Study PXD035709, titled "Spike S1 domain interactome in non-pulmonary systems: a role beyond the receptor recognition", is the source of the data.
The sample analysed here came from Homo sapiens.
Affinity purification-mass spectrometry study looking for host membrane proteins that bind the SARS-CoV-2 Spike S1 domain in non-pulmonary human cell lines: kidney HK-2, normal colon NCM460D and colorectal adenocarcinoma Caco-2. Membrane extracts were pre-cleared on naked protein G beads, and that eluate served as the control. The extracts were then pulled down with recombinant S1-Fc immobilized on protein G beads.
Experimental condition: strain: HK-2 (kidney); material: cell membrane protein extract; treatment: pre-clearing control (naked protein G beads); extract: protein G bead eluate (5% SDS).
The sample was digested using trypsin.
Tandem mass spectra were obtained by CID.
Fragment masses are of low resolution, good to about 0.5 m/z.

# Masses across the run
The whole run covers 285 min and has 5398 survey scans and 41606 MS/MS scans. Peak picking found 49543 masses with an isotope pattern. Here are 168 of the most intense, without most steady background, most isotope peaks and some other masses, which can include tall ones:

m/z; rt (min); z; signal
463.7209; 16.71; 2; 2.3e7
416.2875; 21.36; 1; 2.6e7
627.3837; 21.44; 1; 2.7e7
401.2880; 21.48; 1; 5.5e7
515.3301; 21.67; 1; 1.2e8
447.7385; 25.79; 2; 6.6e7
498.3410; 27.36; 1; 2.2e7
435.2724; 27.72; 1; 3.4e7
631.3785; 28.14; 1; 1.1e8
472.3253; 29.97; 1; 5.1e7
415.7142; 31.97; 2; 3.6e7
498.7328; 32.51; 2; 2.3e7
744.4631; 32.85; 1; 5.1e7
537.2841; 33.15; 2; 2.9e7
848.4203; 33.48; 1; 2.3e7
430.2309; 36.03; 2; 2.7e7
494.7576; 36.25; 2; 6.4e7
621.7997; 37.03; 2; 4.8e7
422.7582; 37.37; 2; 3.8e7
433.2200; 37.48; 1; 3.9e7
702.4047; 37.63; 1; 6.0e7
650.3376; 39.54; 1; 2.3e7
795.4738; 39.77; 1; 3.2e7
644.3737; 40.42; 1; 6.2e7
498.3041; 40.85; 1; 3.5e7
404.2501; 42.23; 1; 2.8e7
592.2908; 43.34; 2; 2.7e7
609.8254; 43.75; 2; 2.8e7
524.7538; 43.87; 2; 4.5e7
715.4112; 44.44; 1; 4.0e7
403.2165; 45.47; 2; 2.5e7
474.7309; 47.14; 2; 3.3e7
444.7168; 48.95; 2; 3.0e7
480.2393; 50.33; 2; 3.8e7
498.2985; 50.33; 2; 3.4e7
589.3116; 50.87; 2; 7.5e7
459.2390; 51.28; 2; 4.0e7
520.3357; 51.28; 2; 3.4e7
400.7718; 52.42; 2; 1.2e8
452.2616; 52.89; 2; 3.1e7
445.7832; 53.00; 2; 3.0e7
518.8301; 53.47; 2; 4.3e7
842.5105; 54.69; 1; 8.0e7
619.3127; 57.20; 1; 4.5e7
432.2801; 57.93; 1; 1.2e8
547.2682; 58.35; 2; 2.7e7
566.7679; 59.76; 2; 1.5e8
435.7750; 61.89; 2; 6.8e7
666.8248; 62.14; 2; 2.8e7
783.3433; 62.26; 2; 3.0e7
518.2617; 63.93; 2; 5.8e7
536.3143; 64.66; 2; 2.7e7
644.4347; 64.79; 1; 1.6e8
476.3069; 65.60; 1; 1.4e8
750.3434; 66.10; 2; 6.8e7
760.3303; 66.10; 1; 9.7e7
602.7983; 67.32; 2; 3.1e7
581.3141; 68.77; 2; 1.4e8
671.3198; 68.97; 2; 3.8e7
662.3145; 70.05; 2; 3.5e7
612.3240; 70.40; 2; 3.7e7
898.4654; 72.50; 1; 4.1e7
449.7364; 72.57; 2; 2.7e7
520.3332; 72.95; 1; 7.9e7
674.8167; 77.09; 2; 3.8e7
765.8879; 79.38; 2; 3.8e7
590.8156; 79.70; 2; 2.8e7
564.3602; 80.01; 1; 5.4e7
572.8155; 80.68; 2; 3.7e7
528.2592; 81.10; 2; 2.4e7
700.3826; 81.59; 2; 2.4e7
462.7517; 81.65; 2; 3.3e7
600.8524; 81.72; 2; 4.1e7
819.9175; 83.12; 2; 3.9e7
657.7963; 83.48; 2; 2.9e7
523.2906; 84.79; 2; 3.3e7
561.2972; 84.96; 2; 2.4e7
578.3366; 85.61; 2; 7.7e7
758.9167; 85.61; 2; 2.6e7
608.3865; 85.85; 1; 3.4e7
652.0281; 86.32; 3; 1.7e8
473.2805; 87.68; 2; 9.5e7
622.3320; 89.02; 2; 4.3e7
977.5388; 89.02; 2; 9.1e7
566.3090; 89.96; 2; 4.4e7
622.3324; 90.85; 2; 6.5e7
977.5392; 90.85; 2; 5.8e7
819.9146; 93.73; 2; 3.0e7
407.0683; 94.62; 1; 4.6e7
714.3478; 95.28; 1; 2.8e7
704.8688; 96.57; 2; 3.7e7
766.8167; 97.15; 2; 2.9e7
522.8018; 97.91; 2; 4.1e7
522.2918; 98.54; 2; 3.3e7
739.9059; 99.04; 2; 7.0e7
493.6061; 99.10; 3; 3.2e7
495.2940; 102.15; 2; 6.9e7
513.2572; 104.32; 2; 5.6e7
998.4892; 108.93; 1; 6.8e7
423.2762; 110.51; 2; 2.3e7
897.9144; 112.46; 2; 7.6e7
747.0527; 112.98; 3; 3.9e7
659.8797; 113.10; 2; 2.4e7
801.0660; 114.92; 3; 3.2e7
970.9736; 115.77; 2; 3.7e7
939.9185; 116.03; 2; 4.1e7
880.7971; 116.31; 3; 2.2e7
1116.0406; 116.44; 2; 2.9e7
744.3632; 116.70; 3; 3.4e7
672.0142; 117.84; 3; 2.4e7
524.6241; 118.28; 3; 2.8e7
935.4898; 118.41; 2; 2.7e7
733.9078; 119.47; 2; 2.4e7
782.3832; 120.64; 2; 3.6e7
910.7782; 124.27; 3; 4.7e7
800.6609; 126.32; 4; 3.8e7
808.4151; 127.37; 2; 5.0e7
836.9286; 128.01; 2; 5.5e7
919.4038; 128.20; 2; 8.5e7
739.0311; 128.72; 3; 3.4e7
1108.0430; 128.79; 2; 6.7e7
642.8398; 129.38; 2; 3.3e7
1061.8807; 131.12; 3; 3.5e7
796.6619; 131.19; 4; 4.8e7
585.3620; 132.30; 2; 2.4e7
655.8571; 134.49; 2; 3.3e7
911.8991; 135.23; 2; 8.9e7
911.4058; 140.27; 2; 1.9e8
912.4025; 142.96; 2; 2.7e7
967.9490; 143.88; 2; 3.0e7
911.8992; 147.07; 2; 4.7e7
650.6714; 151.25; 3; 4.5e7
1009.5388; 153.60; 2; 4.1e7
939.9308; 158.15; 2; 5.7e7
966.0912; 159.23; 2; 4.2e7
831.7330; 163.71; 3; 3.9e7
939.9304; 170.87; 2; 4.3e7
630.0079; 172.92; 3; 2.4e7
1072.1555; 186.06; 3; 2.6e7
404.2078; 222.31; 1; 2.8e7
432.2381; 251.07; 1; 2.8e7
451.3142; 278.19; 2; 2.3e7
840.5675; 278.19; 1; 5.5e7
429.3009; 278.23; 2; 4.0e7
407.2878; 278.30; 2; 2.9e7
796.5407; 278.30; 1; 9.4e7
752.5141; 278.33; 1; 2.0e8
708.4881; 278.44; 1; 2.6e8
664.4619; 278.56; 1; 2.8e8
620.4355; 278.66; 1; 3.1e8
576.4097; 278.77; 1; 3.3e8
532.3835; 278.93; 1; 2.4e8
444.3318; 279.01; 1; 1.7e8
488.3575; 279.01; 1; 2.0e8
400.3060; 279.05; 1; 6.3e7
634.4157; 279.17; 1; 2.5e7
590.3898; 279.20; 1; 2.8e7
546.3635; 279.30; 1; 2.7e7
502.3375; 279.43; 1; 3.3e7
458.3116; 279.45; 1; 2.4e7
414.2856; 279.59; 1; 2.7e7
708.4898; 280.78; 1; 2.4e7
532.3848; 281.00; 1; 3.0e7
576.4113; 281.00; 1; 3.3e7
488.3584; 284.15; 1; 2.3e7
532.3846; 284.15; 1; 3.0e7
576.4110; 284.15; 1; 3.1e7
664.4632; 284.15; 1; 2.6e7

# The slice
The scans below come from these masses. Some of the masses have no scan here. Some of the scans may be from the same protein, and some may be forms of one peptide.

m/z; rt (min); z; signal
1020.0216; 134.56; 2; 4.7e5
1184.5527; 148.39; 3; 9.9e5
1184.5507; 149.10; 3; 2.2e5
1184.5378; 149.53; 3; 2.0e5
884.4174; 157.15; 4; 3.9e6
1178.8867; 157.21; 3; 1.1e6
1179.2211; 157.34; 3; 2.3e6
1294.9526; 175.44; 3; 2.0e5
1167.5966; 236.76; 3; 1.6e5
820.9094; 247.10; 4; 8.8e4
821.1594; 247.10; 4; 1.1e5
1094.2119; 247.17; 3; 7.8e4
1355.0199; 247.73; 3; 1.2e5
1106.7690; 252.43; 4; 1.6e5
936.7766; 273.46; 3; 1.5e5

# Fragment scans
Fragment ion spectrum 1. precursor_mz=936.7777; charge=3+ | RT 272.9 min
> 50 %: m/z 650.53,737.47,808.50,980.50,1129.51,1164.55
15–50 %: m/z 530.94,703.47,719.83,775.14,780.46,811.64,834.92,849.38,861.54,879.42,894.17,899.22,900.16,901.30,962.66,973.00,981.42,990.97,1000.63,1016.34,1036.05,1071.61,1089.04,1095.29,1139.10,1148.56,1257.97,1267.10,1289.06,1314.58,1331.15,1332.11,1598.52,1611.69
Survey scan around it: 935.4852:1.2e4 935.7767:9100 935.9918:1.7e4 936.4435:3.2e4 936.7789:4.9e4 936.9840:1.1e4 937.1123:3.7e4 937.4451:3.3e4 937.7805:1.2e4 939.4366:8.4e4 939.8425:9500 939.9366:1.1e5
Proposed sequence: EKLC(+57.02)YVALDFEQEMATAASSSSLEK as its M+1 isotope
Conf.: highly likely
Other contenders: -
What each peak is:
650.53 → y6
737.47 → y7
808.50 → y8
849.38 → y16-H2O 2+
962.66 → y10-H2O
980.50 → y10
981.42 → y10 isotope
1000.63 → b17 2+
1036.05 → b18 2+
1139.10 → y21 2+
1331.15 → b24 2+

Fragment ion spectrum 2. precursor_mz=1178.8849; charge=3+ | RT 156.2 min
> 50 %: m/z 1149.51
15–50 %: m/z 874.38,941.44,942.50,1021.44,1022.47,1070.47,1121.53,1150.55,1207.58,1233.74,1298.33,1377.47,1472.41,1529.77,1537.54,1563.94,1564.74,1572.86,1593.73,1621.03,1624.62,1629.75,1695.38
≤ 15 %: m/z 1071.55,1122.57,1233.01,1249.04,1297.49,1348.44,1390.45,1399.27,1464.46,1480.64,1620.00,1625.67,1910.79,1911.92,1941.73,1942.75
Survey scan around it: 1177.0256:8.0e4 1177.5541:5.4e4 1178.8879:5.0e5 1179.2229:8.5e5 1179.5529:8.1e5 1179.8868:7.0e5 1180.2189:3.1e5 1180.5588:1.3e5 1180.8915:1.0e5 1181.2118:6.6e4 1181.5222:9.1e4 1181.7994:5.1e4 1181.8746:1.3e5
Proposed sequence: FRC(+57.02)PEALFQPSFLGMESC(+57.02)GIHETTFNSIMK
Conf.: almost certain
Other contenders: -
What each peak is:
874.38 → b7
941.44 → y8
942.50 → y8 isotope
1021.44 → b8
1022.47 → b8 isotope
1070.47 → y9
1071.55 → y9 isotope
1121.53 → a9
1149.51 → b9
1150.55 → b9 isotope
1207.58 → y10
1233.01 → b21 2+
1249.04 → y22-NH3 2+ or y22-H2O 2+
1297.49 → b22 2+
1348.44 → b23 2+
1472.41 → b25 2+
1480.64 → b12
1537.54 → y13
1572.86 → b27 2+
1593.73 → b13
1624.62 → y14
1625.67 → y14 isotope
1910.79 → b16
1911.92 → b16 isotope
1941.73 → y17
1942.75 → y17 isotope

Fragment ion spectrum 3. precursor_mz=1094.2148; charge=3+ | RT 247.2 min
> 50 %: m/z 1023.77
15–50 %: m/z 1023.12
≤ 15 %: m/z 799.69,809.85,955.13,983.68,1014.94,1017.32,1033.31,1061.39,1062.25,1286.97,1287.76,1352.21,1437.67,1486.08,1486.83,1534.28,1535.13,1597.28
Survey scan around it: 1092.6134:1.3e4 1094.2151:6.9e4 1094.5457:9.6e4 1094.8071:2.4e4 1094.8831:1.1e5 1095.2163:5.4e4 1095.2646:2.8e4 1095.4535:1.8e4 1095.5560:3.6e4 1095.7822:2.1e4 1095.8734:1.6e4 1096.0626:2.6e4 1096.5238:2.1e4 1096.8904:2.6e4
Proposed sequence: VNPPGIMSILDDVC(+57.02)ATMHAVGEGADQTLLQK
Conf.: highly likely
Other contenders: -
What each peak is:
1017.32 → y29-H2O 3+
1023.12 → y29 3+
1286.97 → y24 2+
1352.21 → y25 2+
1486.08 → y28 2+
1534.28 → y29 2+

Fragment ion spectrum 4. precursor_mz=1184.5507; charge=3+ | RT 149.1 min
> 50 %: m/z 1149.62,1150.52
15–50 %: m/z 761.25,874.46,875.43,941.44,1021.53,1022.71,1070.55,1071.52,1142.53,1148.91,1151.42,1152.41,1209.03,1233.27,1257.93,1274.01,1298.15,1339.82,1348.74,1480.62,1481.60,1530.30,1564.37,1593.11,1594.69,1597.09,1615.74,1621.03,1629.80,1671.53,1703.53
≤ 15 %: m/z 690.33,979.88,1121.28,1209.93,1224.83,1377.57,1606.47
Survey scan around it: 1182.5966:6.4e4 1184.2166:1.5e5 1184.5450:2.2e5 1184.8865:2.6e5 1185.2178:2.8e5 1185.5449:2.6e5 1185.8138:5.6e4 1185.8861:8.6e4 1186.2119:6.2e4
Proposed sequence: FRC(+57.02)PEALFQ(+0.98)PSFLGM(+15.99)ESC(+57.02)GIHETTFNSIMK
Conf.: about even
Other contenders: FRC(+57.02)PEALFQPSFLGM(+15.99)ESC(+57.02)GIHETTFNSIMK as its M+1 isotope - less likely; FRC(+57.02)PEALFQPSFLGM(+15.99)ESC(+57.02)GIHETTFN(+0.98)SIMK - less likely; FRC(+57.02)PEALFQPSFLGMESC(+57.02)GIHETTFN(+0.98)SIM(+15.99)K - less likely
What each peak is under the best match:
690.33 → b5
761.25 → b6
874.46 → b7
875.43 → b7 isotope
941.44 → y8
979.88 → y17 2+
1021.53 → b8
1022.71 → b8 isotope
1070.55 → y9
1339.82 → y23 2+
1377.57 → y12
1480.62 → b25 2+
1594.69 → b13
1615.74 → y28-H2O 2+
1703.53 → b29 2+

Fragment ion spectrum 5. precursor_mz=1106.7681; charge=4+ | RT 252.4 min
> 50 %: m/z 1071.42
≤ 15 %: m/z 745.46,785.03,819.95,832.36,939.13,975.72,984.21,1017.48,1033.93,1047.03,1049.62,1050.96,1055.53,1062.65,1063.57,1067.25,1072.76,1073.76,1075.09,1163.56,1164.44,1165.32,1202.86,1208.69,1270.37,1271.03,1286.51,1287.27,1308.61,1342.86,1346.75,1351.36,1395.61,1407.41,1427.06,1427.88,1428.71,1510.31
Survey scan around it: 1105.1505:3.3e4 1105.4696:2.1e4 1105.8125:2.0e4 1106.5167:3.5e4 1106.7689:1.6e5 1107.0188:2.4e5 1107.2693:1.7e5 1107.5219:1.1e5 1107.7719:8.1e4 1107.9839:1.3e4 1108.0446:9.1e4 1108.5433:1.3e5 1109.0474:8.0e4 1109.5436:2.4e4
Proposed sequence: AAPFNNWMESAM(+15.99)EDLQDMFIVHTIEEIEGLISAHDQFK as its M+1 isotope
Conf.: less likely
Other contenders: AAPFN(+0.98)NWMESAM(+15.99)EDLQDMFIVHTIEEIEGLISAHDQFK - less likely; AAPFNN(+0.98)WMESAM(+15.99)EDLQDMFIVHTIEEIEGLISAHDQFK - less likely; AAPFNN(+0.98)WM(+15.99)ESAMEDLQDMFIVHTIEEIEGLISAHDQFK - less likely
What each peak is under the best match:
832.36 → y7
1270.37 → y32 3+
1286.51 → y22 2+
1308.61 → y33 3+
1427.88 → y36 3+

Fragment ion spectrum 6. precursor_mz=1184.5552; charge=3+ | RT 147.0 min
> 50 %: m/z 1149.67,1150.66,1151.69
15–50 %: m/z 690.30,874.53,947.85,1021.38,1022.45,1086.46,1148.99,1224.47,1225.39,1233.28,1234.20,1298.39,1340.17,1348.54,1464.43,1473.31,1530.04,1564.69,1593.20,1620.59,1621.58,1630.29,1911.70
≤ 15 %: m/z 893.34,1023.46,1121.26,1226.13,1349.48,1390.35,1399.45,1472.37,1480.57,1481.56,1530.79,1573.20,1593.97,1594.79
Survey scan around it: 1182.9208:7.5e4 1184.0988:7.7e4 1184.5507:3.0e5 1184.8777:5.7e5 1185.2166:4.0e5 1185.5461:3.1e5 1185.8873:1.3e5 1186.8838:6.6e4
Proposed sequence: FRC(+57.02)PEALFQ(+0.98)PSFLGMESC(+57.02)GIHETTFNSIM(+15.99)K
Conf.: less likely
Other contenders: FRC(+57.02)PEALFQPSFLGMESC(+57.02)GIHETTFNSIM(+15.99)K as its M+1 isotope - less likely
What each peak is under the best match:
690.30 → b5
874.53 → b7
947.85 → b16-H2O 2+ or b16-NH3 2+
1021.38 → b8
1086.46 → y9
1224.47 → b21-H2O 2+
1233.28 → b21 2+
1298.39 → b22 2+
1348.54 → b23 2+
1390.35 → b24-H2O 2+
1399.45 → b24 2+
1481.56 → b12
1530.04 → b26 2+
1573.20 → b27 2+
1911.70 → b16

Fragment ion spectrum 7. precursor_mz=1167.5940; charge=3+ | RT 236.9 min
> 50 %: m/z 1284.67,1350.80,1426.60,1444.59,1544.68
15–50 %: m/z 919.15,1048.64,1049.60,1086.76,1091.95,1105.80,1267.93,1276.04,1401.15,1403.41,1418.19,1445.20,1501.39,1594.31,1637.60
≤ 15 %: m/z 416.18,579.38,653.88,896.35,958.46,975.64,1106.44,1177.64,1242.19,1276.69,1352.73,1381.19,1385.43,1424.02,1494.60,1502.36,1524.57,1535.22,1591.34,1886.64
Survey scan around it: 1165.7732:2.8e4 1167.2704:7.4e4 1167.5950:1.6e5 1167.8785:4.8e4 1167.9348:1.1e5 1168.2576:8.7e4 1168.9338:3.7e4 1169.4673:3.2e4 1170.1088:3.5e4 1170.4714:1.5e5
Proposed sequence: ILSVSLSTMQDDIFILHEQ(+0.98)EYDSLLESVFK
Conf.: about even
Other contenders: ILSVSLSTMQ(+0.98)DDIFILHEQEYDSLLESVFK - less likely
Positional isomers that this scan does not fully resolve.
What each peak is under the best match:
919.15 → y15 2+
1049.60 → y17 2+
1086.76 → b19 2+
1105.80 → y18 2+
1350.80 → y22 2+
1381.19 → b24-H2O 2+
1401.15 → y23 2+
1444.59 → y24 2+
1501.39 → y25 2+
1544.68 → y26 2+
1594.31 → y27 2+
1637.60 → y28 2+

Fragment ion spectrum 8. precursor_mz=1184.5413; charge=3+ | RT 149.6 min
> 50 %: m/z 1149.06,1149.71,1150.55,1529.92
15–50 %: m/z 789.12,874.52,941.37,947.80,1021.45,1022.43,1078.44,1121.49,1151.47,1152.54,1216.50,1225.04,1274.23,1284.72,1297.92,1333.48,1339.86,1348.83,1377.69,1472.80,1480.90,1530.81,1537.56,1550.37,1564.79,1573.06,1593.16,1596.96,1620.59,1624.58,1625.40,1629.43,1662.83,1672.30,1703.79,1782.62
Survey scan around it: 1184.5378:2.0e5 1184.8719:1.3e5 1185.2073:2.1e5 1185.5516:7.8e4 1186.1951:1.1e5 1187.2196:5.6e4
Proposed sequence: FRC(+57.02)PEALFQ(+0.98)PSFLGM(+15.99)ESC(+57.02)GIHETTFNSIMK
Conf.: about even
Other contenders: FRC(+57.02)PEALFQPSFLGM(+15.99)ESC(+57.02)GIHETTFNSIMK as its M+1 isotope - less likely; FRC(+57.02)PEALFQ(+0.98)PSFLGMESC(+57.02)GIHETTFNSIM(+15.99)K - less likely; FRC(+57.02)PEALFQPSFLGM(+15.99)ESC(+57.02)GIHETTFN(+0.98)SIMK - less likely
What each peak is under the best match:
874.52 → b7
941.37 → y8
1021.45 → b8
1150.55 → b9
1151.47 → b9 isotope
1339.86 → y23 2+
1377.69 → y12
1480.90 → b25 2+
1537.56 → y13 or b26 2+
1624.58 → y14 or y28 2+

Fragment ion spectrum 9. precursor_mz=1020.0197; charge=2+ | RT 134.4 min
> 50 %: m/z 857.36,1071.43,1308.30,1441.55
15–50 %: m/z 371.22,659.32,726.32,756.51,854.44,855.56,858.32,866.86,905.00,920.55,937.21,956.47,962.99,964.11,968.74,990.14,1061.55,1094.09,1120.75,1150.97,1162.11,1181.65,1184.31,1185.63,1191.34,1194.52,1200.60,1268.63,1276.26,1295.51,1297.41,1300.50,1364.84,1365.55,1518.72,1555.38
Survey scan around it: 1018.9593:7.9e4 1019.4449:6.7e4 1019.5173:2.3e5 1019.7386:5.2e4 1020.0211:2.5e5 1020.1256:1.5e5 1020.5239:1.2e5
Proposed sequence: IQEIIEQLDVTTSEYEK as its M+1 isotope
Conf.: highly likely
Other contenders: -
What each peak is:
371.22 → b3
726.32 → b6
756.51 → y6
854.44 → b7
857.36 → y7
858.32 → y7 isotope
956.47 → y8
962.99 → y16 2+
1071.43 → y9
1181.65 → b10
1295.51 → y11-NH3
1441.55 → y12

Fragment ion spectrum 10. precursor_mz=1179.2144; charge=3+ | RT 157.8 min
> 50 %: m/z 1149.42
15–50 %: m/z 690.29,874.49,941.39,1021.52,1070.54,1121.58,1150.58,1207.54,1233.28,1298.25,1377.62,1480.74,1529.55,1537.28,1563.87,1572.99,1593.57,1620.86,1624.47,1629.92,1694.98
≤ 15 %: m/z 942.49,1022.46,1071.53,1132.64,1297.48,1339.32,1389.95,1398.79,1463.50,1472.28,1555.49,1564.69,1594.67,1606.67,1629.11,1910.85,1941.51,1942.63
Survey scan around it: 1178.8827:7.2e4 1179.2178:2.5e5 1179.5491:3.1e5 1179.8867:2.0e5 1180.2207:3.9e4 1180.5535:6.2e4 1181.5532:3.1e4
Proposed sequence: FRC(+57.02)PEALFQPSFLGMESC(+57.02)GIHETTFNSIMK as its M+1 isotope
Conf.: highly likely
Other contenders: -
What each peak is:
690.29 → b5
874.49 → b7
941.39 → y8
942.49 → y8 isotope
1021.52 → b8
1022.46 → b8 isotope
1070.54 → y9
1071.53 → y9 isotope
1121.58 → a9
1149.42 → b9
1150.58 → b9 isotope
1207.54 → y10
1233.28 → b21 2+
1297.48 → b22 2+
1339.32 → b23-H2O 2+
1377.62 → y12
1398.79 → b24 2+
1472.28 → b25 2+
1480.74 → b12
1529.55 → b26 2+
1563.87 → b27-H2O 2+
1572.99 → b27 2+
1593.57 → b13
1594.67 → b13 isotope
1606.67 → y14-H2O
1624.47 → y14
1629.11 → b28 2+
1694.98 → b29 2+
1910.85 → b16

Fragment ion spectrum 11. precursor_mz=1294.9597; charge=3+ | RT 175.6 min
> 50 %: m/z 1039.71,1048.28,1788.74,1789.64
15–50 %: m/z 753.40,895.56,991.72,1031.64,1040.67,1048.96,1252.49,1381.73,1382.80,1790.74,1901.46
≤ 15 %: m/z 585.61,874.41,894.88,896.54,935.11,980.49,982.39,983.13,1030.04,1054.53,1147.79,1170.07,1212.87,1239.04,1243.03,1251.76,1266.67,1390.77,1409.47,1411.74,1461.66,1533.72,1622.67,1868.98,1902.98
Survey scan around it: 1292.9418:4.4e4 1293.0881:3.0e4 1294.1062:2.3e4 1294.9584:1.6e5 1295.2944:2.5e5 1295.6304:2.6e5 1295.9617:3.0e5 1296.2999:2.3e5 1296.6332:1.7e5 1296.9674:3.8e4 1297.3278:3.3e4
Proposed sequence: NMQEPIALHEMDTSN(+0.98)GVLLPFYDPDTSIIYLC(+57.02)GK
Conf.: more likely than not
Other contenders: NMQ(+0.98)EPIALHEMDTSNGVLLPFYDPDTSIIYLC(+57.02)GK - less likely; N(+0.98)MQEPIALHEMDTSNGVLLPFYDPDTSIIYLC(+57.02)GK - less likely
Positional isomers that this scan does not fully resolve.
What each peak is under the best match:
585.61 → y10 2+
753.40 → y6
894.88 → y15 2+
935.11 → b17 2+
982.39 → b18-H2O 2+
991.72 → b18 2+
1048.28 → b19 2+
1054.53 → y9
1170.07 → b21 2+
1251.76 → b22 2+
1266.67 → y11
1381.73 → y12
1382.80 → y12 isotope
1409.47 → b12
1622.67 → b29 2+
1788.74 → y15
1868.98 → b33 2+ or b17

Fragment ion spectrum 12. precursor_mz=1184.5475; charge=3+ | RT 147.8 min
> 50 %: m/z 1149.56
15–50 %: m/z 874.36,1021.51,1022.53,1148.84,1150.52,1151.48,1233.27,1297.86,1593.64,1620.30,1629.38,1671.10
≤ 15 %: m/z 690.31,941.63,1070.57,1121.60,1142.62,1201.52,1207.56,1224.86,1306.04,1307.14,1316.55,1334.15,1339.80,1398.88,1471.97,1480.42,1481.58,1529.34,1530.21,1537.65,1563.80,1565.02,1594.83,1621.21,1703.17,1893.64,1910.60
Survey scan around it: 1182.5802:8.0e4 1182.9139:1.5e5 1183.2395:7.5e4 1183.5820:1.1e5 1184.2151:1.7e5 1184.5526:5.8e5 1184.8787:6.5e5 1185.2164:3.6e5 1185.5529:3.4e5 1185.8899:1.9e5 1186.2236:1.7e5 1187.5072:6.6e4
Compared with scan 2, this peptide measures about 16.99 Da heavier. Recurring here: scan 2's b7, b8, y8, y9 and y10. Shifted by that mass, divided by the ion's charge: scan 2's b22 2+ to 1306.04.
Proposed sequence: FRC(+57.02)PEALFQ(+0.98)PSFLGM(+15.99)ESC(+57.02)GIHETTFNSIMK
Conf.: highly likely
Other contenders: -
What each peak is:
690.31 → b5
874.36 → b7
941.63 → y8
1021.51 → b8
1070.57 → y9
1201.52 → y21 2+
1207.56 → y10
1306.04 → b22 2+
1316.55 → b11-H2O
1339.80 → y23 2+
1537.65 → y13 or b26 2+
1703.17 → b29 2+ or y29 2+

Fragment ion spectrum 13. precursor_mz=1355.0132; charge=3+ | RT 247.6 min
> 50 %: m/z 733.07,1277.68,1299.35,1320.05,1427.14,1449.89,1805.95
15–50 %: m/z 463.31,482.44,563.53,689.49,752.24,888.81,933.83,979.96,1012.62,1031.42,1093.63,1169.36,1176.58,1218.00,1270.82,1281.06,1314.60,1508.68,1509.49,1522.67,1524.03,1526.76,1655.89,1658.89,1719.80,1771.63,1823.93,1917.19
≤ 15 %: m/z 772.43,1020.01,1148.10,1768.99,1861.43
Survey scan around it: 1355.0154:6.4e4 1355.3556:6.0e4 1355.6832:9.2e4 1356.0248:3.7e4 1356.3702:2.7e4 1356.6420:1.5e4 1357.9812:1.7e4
Proposed sequence: NLVLVDELDSLSPILFC(+57.02)QIADLANEDTPQ(+0.98)LYVAC(+57.02)GR
Conf.: less likely
Other contenders: NLVLVDELDSLSPILFC(+57.02)QIADLANEDTPQLYVAC(+57.02)GR as its M+1 isotope - less likely; NLVLVDELDSLSPILFC(+57.02)QIADLAN(+0.98)EDTPQLYVAC(+57.02)GR - less likely; NLVLVDELDSLSPILFC(+57.02)Q(+0.98)IADLANEDTPQLYVAC(+57.02)GR - less likely
What each peak is under the best match:
463.31 → y4
1020.01 → b18-H2O 2+
1148.10 → y20 2+
1270.82 → b23 2+
1427.14 → y25 2+
1449.89 → b26 2+
1508.68 → b14
1509.49 → b14 isotope
1524.03 → y13
1526.76 → y27 2+
1768.99 → b16

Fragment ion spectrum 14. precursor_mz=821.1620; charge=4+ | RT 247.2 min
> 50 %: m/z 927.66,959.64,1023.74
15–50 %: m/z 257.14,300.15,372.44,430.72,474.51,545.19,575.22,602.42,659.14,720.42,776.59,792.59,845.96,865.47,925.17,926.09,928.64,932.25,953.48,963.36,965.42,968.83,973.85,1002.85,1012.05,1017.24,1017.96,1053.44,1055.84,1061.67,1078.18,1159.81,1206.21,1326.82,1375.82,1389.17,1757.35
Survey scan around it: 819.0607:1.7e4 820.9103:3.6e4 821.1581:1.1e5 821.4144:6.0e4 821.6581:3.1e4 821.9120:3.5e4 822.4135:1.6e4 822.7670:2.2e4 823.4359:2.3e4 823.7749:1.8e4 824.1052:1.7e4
Proposed sequence: VNPPGIMSILDDVC(+57.02)ATMHAVGEGADQTLLQK as its M+1 isotope
Conf.: about even
Other contenders: -
What each peak is:
602.42 → y5
973.85 → y9
1012.05 → b19 2+
1061.67 → b20 2+ or y30 3+
1159.81 → y11

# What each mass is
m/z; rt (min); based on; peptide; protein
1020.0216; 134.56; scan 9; IQEIIEQLDVTTSEYEK as its M+1 isotope; HSPD1
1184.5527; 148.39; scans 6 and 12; FRC(+57.02)PEALFQ(+0.98)PSFLGM(+15.99)ESC(+57.02)GIHETTFNSIMK; ACTB (or a close relative)
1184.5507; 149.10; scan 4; FRC(+57.02)PEALFQ(+0.98)PSFLGM(+15.99)ESC(+57.02)GIHETTFNSIMK (only a guess); ACTB (or a close relative), if the peptide is right
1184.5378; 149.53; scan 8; FRC(+57.02)PEALFQ(+0.98)PSFLGM(+15.99)ESC(+57.02)GIHETTFNSIMK (modification uncertain); ACTB (or a close relative)
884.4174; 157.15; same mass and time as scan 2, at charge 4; FRC(+57.02)PEALFQPSFLGMESC(+57.02)GIHETTFNSIMK; ACTB (or a close relative)
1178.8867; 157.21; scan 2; FRC(+57.02)PEALFQPSFLGMESC(+57.02)GIHETTFNSIMK; ACTB (or a close relative)
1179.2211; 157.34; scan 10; FRC(+57.02)PEALFQPSFLGMESC(+57.02)GIHETTFNSIMK as its M+1 isotope; ACTB (or a close relative)
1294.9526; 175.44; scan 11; NMQEPIALHEMDTSN(+0.98)GVLLPFYDPDTSIIYLC(+57.02)GK (site uncertain); CORO1C
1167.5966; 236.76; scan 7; ILSVSLSTMQDDIFILHEQ(+0.98)EYDSLLESVFK (only a guess); MYO1E, if the peptide is right
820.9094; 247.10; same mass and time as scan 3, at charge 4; VNPPGIMSILDDVC(+57.02)ATMHAVGEGADQTLLQK; MYO1E
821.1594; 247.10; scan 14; VNPPGIMSILDDVC(+57.02)ATMHAVGEGADQTLLQK as its M+1 isotope (uncertain); MYO1E, if the peptide is right
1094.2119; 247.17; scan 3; VNPPGIMSILDDVC(+57.02)ATMHAVGEGADQTLLQK; MYO1E
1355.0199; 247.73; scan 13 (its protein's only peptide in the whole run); NLVLVDELDSLSPILFC(+57.02)QIADLANEDTPQ(+0.98)LYVAC(+57.02)GR (only a guess); SF3B3, if the peptide is right (rests on one peptide)
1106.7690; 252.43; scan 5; AAPFNNWMESAM(+15.99)EDLQDMFIVHTIEEIEGLISAHDQFK as its M+1 isotope (only a guess); ACTN4, if the peptide is right
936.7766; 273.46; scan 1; EKLC(+57.02)YVALDFEQEMATAASSSSLEK as its M+1 isotope; ACTB (or a close relative)

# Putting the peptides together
- Scans 1, 2, 8, 10 and 12: 2 peptides of Actin, cytoplasmic 1 (ACTB, P60709). These scans cover residues 214-238 and 255-284 of its 375 residues. Each could also come from a close relative. Scans 4 and 6 may belong here too.